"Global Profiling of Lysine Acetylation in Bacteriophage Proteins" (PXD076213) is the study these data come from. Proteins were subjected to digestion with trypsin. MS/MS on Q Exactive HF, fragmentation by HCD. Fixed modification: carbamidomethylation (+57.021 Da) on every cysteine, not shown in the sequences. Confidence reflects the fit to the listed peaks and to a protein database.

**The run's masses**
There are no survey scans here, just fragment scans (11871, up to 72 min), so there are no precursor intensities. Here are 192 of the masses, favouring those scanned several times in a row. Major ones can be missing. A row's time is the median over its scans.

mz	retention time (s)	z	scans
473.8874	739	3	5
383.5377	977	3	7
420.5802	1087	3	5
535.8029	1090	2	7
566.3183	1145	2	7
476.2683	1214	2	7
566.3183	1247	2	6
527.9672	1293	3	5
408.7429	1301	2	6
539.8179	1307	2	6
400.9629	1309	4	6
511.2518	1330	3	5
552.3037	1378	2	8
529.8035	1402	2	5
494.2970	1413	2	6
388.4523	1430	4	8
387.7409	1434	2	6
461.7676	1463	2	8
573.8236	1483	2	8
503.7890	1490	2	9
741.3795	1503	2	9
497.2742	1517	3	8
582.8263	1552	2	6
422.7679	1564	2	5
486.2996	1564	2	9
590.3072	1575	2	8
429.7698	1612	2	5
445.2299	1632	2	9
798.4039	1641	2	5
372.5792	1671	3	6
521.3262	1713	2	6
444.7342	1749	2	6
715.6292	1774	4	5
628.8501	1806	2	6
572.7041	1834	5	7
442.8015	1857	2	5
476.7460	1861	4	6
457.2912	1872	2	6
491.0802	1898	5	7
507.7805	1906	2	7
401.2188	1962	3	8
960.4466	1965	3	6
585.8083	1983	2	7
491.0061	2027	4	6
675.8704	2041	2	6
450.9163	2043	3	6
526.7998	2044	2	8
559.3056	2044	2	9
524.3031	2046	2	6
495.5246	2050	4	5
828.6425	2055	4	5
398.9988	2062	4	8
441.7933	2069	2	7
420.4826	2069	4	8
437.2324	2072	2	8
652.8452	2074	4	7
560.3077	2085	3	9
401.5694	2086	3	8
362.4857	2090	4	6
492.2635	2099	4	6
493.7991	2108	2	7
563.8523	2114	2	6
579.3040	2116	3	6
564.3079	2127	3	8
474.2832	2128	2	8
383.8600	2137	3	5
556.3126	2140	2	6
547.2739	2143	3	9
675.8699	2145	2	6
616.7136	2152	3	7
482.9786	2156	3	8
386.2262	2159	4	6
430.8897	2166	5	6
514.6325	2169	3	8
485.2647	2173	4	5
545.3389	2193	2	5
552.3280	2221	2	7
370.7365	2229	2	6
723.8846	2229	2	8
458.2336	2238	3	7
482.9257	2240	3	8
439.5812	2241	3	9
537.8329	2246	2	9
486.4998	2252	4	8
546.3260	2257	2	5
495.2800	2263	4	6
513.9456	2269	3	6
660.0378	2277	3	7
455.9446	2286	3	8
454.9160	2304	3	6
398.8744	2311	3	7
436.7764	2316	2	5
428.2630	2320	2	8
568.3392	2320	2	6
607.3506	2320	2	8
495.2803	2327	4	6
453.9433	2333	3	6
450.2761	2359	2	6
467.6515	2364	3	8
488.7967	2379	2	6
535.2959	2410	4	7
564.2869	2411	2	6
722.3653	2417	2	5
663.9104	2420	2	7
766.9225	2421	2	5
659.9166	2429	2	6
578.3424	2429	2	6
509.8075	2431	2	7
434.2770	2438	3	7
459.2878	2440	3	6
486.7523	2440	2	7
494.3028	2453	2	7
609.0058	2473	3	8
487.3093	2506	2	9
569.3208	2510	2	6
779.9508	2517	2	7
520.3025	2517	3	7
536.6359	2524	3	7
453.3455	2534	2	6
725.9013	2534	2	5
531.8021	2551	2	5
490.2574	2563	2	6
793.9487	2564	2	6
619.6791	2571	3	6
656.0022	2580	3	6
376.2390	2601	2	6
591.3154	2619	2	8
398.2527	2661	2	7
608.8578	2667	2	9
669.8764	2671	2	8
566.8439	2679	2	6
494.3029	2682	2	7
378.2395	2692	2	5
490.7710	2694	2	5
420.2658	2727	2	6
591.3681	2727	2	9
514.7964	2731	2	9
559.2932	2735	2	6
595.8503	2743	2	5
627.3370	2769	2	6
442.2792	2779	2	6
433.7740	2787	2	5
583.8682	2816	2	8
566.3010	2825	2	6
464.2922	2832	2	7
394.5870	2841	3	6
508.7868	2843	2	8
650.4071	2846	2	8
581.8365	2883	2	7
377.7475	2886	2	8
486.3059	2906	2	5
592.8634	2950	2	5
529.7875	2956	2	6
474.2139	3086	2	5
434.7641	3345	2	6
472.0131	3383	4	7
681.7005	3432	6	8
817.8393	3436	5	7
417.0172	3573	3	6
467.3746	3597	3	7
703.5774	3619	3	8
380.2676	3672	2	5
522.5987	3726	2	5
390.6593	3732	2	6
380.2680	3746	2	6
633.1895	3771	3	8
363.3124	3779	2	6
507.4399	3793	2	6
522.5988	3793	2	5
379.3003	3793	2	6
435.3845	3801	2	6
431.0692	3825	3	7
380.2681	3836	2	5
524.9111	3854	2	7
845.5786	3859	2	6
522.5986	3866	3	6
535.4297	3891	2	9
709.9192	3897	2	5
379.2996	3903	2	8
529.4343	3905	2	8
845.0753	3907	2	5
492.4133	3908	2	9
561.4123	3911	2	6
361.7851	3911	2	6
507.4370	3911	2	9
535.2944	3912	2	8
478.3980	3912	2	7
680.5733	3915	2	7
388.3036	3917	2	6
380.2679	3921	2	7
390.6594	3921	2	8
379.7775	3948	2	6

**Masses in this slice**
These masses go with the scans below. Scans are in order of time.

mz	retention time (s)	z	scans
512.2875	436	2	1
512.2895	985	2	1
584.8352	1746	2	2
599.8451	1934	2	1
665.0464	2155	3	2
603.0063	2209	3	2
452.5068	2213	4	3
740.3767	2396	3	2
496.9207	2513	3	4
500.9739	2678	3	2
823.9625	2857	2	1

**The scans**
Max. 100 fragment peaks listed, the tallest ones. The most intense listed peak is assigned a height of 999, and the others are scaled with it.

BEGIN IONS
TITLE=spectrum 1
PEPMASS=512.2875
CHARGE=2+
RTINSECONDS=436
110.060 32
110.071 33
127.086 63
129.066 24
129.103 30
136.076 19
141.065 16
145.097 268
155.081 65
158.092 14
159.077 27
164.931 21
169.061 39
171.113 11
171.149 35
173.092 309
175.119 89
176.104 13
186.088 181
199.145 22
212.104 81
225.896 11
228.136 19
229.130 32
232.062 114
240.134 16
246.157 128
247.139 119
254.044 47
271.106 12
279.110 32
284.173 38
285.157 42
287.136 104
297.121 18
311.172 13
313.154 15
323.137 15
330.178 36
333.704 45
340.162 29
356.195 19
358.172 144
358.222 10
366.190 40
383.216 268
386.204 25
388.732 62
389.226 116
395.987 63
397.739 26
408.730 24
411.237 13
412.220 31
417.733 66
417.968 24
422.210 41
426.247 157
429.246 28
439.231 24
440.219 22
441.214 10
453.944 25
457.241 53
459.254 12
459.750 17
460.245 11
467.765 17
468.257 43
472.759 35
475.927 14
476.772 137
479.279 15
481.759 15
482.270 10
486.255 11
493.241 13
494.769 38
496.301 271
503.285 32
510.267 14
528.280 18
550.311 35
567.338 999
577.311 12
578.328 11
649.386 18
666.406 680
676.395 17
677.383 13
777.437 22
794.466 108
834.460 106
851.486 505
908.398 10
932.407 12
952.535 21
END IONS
Peaks accounted for: 175.119 y1 +R, 246.157 y2 +A, 383.216 y3 +H, 496.301 y4 +I, 567.338 y5 +A, 284.173 y5^2, 666.406 y6 +V, 333.704 y6^2, 794.466 y7 +Q, 397.739 y7^2, 851.486 y8 +G, 426.247 y8^2, 952.535 y9 +T, 476.772 y9^2, 173.092 b2 +AT, 358.172 b4 +GQ, 457.241 b5 +V, 528.280 b6 +A, 158.092 y1-17, 229.130 y2-17, 366.190 y3-17, 550.311 y5-17, 649.386 y6-17, 777.437 y7-17, 389.226 y7-17^2, 834.460 y8-17, 417.733 y8-17^2, 467.765 y9-18^2, 468.257 y9-17^2, 155.081 b2-18, 212.104 b3-18, 340.162 b4-18, 439.231 b5-18, 440.219 b5-17, 510.267 b6-18, 145.097 a2, 330.178 a4, 429.246 a5, 503.285 precursor-18^2, 141.065 internal TG-18, 159.077 internal TG, 171.113 internal VA, 186.088 internal GQ, 228.136 internal QV, 285.157 internal GQV, 287.136 internal TGQ, 356.195 internal GQVA, 386.204 internal TGQV, 110.071 imm(H)
Likeliest peptide: ATGQVAIHAR [99%]

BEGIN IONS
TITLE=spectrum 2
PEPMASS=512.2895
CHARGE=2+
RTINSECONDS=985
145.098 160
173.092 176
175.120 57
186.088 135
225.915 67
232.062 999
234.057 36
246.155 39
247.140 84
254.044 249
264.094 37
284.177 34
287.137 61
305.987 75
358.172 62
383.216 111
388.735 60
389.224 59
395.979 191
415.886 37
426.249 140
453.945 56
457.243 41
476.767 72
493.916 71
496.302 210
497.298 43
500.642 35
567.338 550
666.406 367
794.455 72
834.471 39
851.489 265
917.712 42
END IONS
Same precursor as scan 1, but 9 min later. Shared peaks include scan 1's y4, y5, y5^2, y6, y7, y8, y8^2 and y9^2.
Peaks accounted for: 175.120 y1 +R, 246.155 y2 +A, 383.216 y3 +H, 496.302 y4 +I, 567.338 y5 +A, 284.177 y5^2, 666.406 y6 +V, 794.455 y7 +Q, 851.489 y8 +G, 426.249 y8^2, 476.767 y9^2 +T, 173.092 b2 +AT, 358.172 b4 +GQ, 457.243 b5 +V, 389.224 y7-17^2, 834.471 y8-17, 145.098 a2, 186.088 internal GQ, 287.137 internal TGQ
Likeliest peptide: ATGQVAIHAR [99%]

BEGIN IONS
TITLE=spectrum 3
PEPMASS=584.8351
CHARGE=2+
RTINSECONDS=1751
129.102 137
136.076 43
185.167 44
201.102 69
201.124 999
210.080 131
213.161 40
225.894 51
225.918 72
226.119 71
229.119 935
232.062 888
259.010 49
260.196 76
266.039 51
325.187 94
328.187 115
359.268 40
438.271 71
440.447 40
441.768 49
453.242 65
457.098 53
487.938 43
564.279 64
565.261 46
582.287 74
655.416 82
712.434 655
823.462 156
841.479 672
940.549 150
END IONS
Peaks accounted for: 260.196 y2 +LK, 359.268 y3 +V, 655.416 y6 +APQ, 712.434 y7 +G, 841.479 y8 +E, 940.549 y9 +V, 229.119 b2 +DL, 328.187 b3 +V, 129.102 y1-18, 823.462 y8-18, 201.124 a2, 185.167 internal LV-28, 213.161 internal LV, 226.119 internal PQ, 325.187 internal PQV, 438.271 internal PQVL
Likeliest peptide: DLVEGAPQVLK [99%]

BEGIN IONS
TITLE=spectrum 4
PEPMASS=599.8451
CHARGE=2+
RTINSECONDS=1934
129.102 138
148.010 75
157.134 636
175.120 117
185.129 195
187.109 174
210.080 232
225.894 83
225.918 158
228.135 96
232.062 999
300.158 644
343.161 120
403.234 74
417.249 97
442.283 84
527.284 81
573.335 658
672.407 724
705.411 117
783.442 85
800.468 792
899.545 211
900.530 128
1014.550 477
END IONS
Peaks accounted for: 175.120 y1 +R, 417.249 y3 +LE, 573.335 y5 +GV, 672.407 y6 +V, 800.468 y7 +Q, 899.545 y8 +V, 1014.550 y9 +D, 185.129 b2 +AL, 300.158 b3 +D, 527.284 b5 +VQ, 783.442 y7-17, 157.134 a2, 228.135 internal VQ, 343.161 internal DVQ
Likeliest peptide: ALDVQVGVLER [99%]

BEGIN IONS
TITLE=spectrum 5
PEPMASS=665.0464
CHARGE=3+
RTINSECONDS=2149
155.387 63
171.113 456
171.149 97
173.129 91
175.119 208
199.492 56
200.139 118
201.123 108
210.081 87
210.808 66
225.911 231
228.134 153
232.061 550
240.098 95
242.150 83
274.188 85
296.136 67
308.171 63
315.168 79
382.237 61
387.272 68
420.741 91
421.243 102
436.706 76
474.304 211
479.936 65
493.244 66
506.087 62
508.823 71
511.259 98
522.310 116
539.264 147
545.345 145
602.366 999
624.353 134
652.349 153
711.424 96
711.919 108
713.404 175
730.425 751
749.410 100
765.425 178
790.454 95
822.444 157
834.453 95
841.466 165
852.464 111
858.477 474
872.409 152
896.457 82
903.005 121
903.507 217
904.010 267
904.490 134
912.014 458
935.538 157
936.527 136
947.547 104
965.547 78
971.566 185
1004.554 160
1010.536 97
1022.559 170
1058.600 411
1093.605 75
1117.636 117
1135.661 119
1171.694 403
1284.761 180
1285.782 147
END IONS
Peaks accounted for: 175.119 y1 +R, 274.188 y2 +V, 387.272 y3 +I, 474.304 y4 +S, 545.345 y5 +A, 602.366 y6 +G, 730.425 y7 +Q, 858.477 y8 +Q, 971.566 y9 +I, 1058.600 y10 +S, 1171.694 y11 +L, 1284.761 y12 +L, 711.424 y13^2 +H, 790.454 y15^2 +TG, 912.014 y18^2 +GSV, 171.113 b2 +AV, 228.134 b3 +G, 315.168 b4 +S, 822.444 b9, 935.538 b10 +L, 1022.559 b11 +S, 1135.661 b12 +I, 713.404 y7-17, 841.466 y8-17, 420.741 y8-18^2, 903.005 y18-18^2, 903.507 y18-17^2, 1004.554 b11-18, 1117.636 b12-18, 200.139 a3, 173.129 internal VT-28, 201.123 internal VT, 242.150 internal IQ, 296.136 internal TGH, 308.171 internal GHL, 711.919 y13^2 M+1, 904.010 y18-17^2 M+1
Likeliest peptide: AVGSVTGHLLSIQQGASIVR [99%]

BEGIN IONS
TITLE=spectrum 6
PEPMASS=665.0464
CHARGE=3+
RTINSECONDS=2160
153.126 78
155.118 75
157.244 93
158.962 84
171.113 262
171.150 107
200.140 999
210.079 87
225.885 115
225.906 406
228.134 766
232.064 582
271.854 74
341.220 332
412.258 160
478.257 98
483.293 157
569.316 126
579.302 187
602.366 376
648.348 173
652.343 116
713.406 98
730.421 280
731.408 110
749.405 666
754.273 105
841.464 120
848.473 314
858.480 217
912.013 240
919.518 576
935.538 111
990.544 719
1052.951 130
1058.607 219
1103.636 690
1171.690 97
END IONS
Same precursor as scan 5 and at about the same time. Recurring here: that scan's b3, b10, y6, y7, y8, y10, y11 and y18^2.
Peaks accounted for: 602.366 y6, 730.421 y7 +Q, 858.480 y8 +Q, 1058.607 y10 +SI, 1171.690 y11 +L, 912.013 y18^2, 171.113 b2 +AV, 228.134 b3 +G, 935.538 b10, 713.406 y7-17, 841.464 y8-17, 731.408 y14-17^2, 200.140 a3
Likeliest peptide: AVGSVTGHLLSIQQGASIVR [90%]

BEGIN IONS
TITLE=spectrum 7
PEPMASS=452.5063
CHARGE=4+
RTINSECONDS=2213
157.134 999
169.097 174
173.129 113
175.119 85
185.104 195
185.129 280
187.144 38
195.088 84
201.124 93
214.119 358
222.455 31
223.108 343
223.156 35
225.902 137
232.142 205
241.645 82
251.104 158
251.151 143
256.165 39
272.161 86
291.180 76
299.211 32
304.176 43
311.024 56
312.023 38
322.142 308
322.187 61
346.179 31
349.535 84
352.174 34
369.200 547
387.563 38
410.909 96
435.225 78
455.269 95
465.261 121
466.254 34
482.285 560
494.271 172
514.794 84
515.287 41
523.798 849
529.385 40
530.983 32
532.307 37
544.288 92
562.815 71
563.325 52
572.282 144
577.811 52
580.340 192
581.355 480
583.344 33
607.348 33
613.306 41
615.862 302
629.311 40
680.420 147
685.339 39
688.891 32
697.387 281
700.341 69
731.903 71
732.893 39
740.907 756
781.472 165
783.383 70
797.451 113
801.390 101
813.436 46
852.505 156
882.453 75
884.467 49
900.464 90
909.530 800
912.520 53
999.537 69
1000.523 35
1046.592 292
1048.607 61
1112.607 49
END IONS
Peaks accounted for: 175.119 y1 +R, 232.142 y2 +G, 369.200 y3 +H, 185.104 y3^2, 482.285 y4 +L, 241.645 y4^2, 581.355 y5 +V, 291.180 y5^2, 680.420 y6 +V, 781.472 y7 +T, 852.505 y8 +A, 909.530 y9 +G, 455.269 y9^2, 1046.592 y10 +H, 523.798 y10^2, 349.535 y10^3, 580.340 y11^2 +L, 615.862 y12^2 +A, 410.909 y12^3, 697.387 y13^2 +Y, 465.261 y13^3, 740.907 y14^2 +S, 494.271 y14^3, 797.451 y15^2 +L, 214.119 b3 +AAA, 352.174 y3-17, 514.794 y10-18^2, 515.287 y10-17^2, 607.348 y12-17^2, 731.903 y14-18^2, 157.134 internal AL-28, 173.129 internal LS-28, 185.129 internal AL, 195.088 internal HG, 201.124 internal LS, 223.108 internal SY-28, 223.156 internal LH-28, 251.104 internal SY, 251.151 internal LH, 256.165 internal AAL, 272.161 internal ALS, 322.142 internal SYA, 322.187 internal ALH, 435.225 internal ALSY
Likeliest peptide: AAALSYALHGATVVLHGR [99%]

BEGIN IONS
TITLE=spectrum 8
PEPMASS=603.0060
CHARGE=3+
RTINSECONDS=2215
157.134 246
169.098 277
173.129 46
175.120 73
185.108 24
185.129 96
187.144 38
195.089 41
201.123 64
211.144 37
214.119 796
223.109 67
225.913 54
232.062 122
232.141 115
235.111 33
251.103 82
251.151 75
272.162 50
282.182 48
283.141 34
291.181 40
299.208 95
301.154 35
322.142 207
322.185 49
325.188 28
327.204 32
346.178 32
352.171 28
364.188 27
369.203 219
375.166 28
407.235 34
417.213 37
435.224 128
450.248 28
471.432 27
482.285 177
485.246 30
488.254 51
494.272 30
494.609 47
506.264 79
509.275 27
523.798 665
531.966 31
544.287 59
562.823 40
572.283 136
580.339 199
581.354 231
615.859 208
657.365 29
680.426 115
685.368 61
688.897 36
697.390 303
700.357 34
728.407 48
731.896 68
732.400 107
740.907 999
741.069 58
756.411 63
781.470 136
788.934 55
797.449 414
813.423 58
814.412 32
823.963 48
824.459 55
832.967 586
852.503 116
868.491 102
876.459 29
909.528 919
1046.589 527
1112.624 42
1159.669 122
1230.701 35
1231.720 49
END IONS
The same neutral mass as scan 7, in a different charge state and at about the same time. The peaks in common include scan 7's y9, y10, y10^2, y11^2, y12^2, y13^2, y14^2 and y15^2.
Peaks accounted for: 175.120 y1 +R, 232.141 y2 +G, 369.203 y3 +H, 482.285 y4 +L, 581.354 y5 +V, 291.181 y5^2, 680.426 y6 +V, 781.470 y7 +T, 852.503 y8 +A, 909.528 y9 +G, 1046.589 y10 +H, 523.798 y10^2, 1159.669 y11 +L, 580.339 y11^2, 1230.701 y12 +A, 615.859 y12^2, 697.390 y13^2 +Y, 740.907 y14^2 +S, 797.449 y15^2 +L, 531.966 y15^3, 832.967 y16^2 +A, 868.491 y17^2 +A, 214.119 b3 +AAA, 327.204 b4 +L, 352.171 y3-17, 731.896 y14-18^2, 732.400 y14-17^2, 788.934 y15-17^2, 823.963 y16-18^2, 824.459 y16-17^2, 299.208 a4, 157.134 internal AL-28, 173.129 internal LS-28, 185.129 internal AL, 195.089 internal HG, 201.123 internal LS, 223.109 internal SY-28, 235.111 internal YA, 251.103 internal SY, 251.151 internal LH, 272.162 internal ALS, 322.142 internal SYA, 346.178 internal LSY-18, 364.188 internal LSY, 435.224 internal ALSY
Likeliest peptide: AAALSYALHGATVVLHGR [99%]

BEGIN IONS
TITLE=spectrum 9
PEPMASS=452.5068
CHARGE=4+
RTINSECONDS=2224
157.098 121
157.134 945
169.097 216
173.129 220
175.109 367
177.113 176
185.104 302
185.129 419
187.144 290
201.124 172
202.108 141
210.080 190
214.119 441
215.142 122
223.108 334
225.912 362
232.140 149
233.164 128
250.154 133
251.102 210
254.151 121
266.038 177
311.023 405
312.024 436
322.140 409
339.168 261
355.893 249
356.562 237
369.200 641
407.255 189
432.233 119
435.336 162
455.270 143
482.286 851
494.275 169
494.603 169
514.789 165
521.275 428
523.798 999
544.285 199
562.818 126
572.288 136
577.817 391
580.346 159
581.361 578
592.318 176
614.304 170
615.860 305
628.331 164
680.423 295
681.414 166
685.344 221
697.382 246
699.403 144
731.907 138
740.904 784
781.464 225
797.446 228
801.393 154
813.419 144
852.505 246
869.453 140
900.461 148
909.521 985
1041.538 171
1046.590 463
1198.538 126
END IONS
Same neutral mass as scan 8, in a different charge state and at about the same time. The peaks in common include scan 8's y9, y10, y10^2, y11^2, y12^2, y13^2, y14^2 and y15^2.
Peaks accounted for: 232.140 y2 +GR, 369.200 y3 +H, 185.104 y3^2, 482.286 y4 +L, 581.361 y5 +V, 680.423 y6 +V, 781.464 y7 +T, 852.505 y8 +A, 909.521 y9 +G, 455.270 y9^2, 1046.590 y10 +H, 523.798 y10^2, 580.346 y11^2 +L, 615.860 y12^2 +A, 697.382 y13^2 +Y, 740.904 y14^2 +S, 494.275 y14^3, 797.446 y15^2 +L, 214.119 b3 +AAA, 514.789 y10-18^2, 731.907 y14-18^2, 157.134 internal AL-28, 173.129 internal LS-28, 185.129 internal AL, 201.124 internal LS, 223.108 internal SY-28, 251.102 internal SY, 322.140 internal SYA
Likeliest peptide: AAALSYALHGATVVLHGR [99%]

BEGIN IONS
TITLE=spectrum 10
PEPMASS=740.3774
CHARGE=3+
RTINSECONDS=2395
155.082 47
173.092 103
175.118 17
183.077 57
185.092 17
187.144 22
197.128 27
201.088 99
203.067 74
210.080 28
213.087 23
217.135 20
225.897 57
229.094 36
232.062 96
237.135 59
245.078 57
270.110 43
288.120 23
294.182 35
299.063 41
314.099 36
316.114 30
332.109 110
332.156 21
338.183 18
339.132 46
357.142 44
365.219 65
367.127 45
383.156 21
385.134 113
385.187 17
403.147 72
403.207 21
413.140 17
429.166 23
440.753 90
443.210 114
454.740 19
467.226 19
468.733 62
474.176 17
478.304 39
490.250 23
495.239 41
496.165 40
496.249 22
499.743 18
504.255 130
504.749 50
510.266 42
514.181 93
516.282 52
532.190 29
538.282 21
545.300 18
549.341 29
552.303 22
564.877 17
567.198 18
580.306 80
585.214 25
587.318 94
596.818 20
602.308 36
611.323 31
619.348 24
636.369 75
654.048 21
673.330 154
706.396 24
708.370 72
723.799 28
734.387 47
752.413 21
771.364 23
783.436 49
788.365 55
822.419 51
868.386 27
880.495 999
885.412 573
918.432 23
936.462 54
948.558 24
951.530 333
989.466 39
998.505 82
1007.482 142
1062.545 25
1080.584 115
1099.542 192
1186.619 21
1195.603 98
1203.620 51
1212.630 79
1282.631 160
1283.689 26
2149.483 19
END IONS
Peaks accounted for: 175.118 y1 +R, 510.266 y4 +FTS, 673.330 y5 +Y, 788.365 y6 +D, 885.412 y7 +P, 443.210 y7^2, 998.505 y8 +L, 499.743 y8^2, 1099.542 y9 +T, 1212.630 y10 +L, 237.135 b2 +VH, 338.183 b3 +T, 467.226 b4 +E, 580.306 b5 +I, 708.370 b6 +Q, 822.419 b7 +N, 936.462 b8 +N, 468.733 b8^2, 1007.482 b9 +A, 504.255 b9^2, 611.323 b11^2 +LT, 868.386 y7-17, 1195.603 y10-17, 918.432 b8-18, 989.466 b9-18, 495.239 b9-18^2, 1203.620 b11-18, 602.308 b11-18^2
Likeliest peptide: VHTEIQNNALTLPDYFTSR [99%]

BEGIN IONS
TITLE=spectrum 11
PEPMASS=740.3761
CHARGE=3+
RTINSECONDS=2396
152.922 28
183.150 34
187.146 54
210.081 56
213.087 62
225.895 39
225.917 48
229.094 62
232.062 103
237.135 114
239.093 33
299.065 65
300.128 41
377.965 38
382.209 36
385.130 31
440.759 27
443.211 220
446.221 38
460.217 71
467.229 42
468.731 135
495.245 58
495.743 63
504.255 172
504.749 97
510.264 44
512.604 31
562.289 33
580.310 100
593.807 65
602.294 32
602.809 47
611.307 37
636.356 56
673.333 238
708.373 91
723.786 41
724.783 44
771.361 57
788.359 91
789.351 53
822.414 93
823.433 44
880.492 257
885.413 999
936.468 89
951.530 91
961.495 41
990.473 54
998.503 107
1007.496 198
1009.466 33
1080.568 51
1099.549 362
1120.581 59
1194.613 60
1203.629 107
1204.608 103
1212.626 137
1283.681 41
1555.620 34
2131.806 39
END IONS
Same precursor as scan 10 and at about the same time. Shared peaks include scan 10's y4, y5, y6, y7, y7^2, y8, y9 and y10.
Peaks accounted for: 510.264 y4, 673.333 y5 +Y, 788.359 y6 +D, 885.413 y7 +P, 443.211 y7^2, 998.503 y8 +L, 1099.549 y9 +T, 1212.626 y10 +L, 1283.681 y11 +A, 237.135 b2 +VH, 467.229 b4 +TE, 580.310 b5 +I, 708.373 b6 +Q, 822.414 b7 +N, 936.468 b8 +N, 468.731 b8^2, 1007.496 b9 +A, 504.255 b9^2, 1120.581 b10 +L, 611.307 b11^2 +T, 1194.613 y10-18, 562.289 b5-18, 460.217 b8-17^2, 990.473 b9-17, 495.245 b9-18^2, 495.743 b9-17^2, 1203.629 b11-18, 1204.608 b11-17, 602.809 b11-17^2, 213.087 internal PD, 229.094 internal NN
Likeliest peptide: VHTEIQNNALTLPDYFTSR [99%]

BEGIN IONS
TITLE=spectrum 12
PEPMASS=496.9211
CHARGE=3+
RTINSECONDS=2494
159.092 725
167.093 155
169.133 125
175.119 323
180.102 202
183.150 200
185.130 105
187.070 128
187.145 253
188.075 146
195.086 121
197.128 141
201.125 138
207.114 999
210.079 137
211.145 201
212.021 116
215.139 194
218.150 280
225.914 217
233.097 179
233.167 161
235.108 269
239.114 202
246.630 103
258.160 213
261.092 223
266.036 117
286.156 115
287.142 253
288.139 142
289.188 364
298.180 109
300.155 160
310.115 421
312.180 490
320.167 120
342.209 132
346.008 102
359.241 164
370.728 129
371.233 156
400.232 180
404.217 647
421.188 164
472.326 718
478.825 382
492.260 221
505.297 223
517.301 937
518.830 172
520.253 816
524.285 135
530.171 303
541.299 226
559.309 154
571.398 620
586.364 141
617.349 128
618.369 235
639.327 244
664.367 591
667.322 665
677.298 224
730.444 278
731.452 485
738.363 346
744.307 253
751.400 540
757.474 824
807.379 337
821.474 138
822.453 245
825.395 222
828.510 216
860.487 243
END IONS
Peaks accounted for: 218.150 y2 +AK, 289.188 y3 +A, 404.217 y4 +D, 517.301 y5 +I, 664.367 y6 +F, 751.400 y7 +S, 310.115 b3 +DGH, 520.253 b5 +PL, 667.322 b6 +F, 738.363 b7 +A, 825.395 b8 +S, 201.125 y2-17, 807.379 b8-18, 492.260 a5, 639.327 a6, 300.155 internal IDA
Likeliest peptide: DGHPLFASFIDAAK [99%]

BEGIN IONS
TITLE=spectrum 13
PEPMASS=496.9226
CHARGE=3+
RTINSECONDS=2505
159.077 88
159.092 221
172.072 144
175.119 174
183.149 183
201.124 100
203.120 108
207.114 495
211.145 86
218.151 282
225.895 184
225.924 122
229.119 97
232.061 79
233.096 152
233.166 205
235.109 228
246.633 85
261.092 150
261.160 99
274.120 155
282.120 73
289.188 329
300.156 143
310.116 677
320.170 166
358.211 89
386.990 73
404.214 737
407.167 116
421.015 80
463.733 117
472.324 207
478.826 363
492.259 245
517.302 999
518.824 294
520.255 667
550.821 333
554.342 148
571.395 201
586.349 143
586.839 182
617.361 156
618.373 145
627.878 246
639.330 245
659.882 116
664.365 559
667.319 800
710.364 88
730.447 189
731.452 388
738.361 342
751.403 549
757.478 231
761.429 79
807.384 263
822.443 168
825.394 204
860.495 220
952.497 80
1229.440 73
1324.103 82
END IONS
The same precursor as scan 12 and at about the same time. Shared peaks include that scan's b7, b8, y2, y3, y4, y5, y6 and y7.
Peaks accounted for: 218.151 y2 +AK, 289.188 y3 +A, 404.214 y4 +D, 517.302 y5 +I, 664.365 y6 +F, 751.403 y7 +S, 822.443 y8 +A, 310.116 b3 +DGH, 407.167 b4 +P, 520.255 b5 +L, 667.319 b6 +F, 738.361 b7 +A, 825.394 b8 +S, 201.124 y2-17, 807.384 b8-18, 282.120 a3, 492.259 a5, 639.330 a6, 710.364 a7, 159.077 internal AS, 183.149 internal PL-28, 207.114 internal SF-28, 211.145 internal PL, 229.119 internal ID, 233.166 internal LF-28, 235.109 internal SF, 261.160 internal LF, 300.156 internal IDA
Likeliest peptide: DGHPLFASFIDAAK [99%]

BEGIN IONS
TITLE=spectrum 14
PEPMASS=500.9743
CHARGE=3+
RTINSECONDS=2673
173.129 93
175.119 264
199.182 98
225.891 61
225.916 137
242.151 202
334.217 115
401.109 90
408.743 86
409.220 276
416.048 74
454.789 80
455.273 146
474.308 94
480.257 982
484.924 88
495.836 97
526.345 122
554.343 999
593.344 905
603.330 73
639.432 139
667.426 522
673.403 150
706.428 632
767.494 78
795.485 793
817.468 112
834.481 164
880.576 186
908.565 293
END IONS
Peaks accounted for: 175.119 y1 +R, 409.220 y3 +AY, 480.257 y4 +A, 593.344 y5 +I, 706.428 y6 +L, 834.481 y7 +Q, 455.273 b4, 554.343 b5 +V, 667.426 b6 +L, 334.217 b6^2, 795.485 b7 +Q, 908.565 b8 +L, 454.789 b8^2, 817.468 y7-17, 526.345 a5, 639.432 a6, 767.494 a7, 880.576 a8, 242.151 internal QI
Likeliest peptide: RQIGVLQLIAAYR [99%]

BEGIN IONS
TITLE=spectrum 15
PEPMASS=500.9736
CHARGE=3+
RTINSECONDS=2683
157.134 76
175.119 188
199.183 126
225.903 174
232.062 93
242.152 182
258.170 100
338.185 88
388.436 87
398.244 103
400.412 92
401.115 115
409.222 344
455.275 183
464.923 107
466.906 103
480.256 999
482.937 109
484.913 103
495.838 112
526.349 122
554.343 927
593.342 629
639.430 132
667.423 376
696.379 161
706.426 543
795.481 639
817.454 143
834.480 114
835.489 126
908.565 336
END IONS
The same precursor as scan 14 and at about the same time. The peaks in common include that scan's b7, b8, y1, y3, y4, y5, y6 and y7.
Peaks accounted for: 175.119 y1 +R, 338.185 y2 +Y, 409.222 y3 +A, 480.256 y4 +A, 593.342 y5 +I, 706.426 y6 +L, 834.480 y7 +Q, 398.244 b3 +RQI, 455.275 b4 +G, 554.343 b5 +V, 667.423 b6 +L, 795.481 b7 +Q, 908.565 b8 +L, 817.454 y7-17, 526.349 a5, 639.430 a6, 242.152 internal QI
Likeliest peptide: RQIGVLQLIAAYR [99%]

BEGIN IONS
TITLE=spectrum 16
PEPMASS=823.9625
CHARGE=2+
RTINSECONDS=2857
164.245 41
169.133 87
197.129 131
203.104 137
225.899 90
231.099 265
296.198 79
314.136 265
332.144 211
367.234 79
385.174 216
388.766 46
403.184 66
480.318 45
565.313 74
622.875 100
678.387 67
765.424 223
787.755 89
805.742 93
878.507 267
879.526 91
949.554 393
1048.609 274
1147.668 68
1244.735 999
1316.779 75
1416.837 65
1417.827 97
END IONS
Peaks accounted for: 565.313 y4, 678.387 y5 +I, 765.424 y6 +S, 878.507 y7 +L, 949.554 y8 +A, 1048.609 y9 +V, 1147.668 y10 +V, 1244.735 y11 +P, 622.875 y11^2, 1416.837 y13 +TA, 231.099 b2 +TE, 332.144 b3 +T, 403.184 b4 +A, 314.136 b3-18, 385.174 b4-18, 203.104 a2, 169.133 internal PV-28, 197.129 internal PV, 296.198 internal PVV, 367.234 internal APVV, 480.318 internal PVVAL
Likeliest peptide: TETAPVVALSILNYR [99%]

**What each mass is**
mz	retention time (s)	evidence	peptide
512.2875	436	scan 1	ATGQVAIHAR
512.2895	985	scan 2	ATGQVAIHAR
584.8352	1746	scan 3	DLVEGAPQVLK
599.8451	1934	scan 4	ALDVQVGVLER
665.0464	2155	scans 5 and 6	AVGSVTGHLLSIQQGASIVR
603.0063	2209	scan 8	AAALSYALHGATVVLHGR
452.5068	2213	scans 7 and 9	AAALSYALHGATVVLHGR
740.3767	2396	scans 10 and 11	VHTEIQNNALTLPDYFTSR
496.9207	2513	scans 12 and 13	DGHPLFASFIDAAK
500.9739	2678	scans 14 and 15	RQIGVLQLIAAYR
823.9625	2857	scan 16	TETAPVVALSILNYR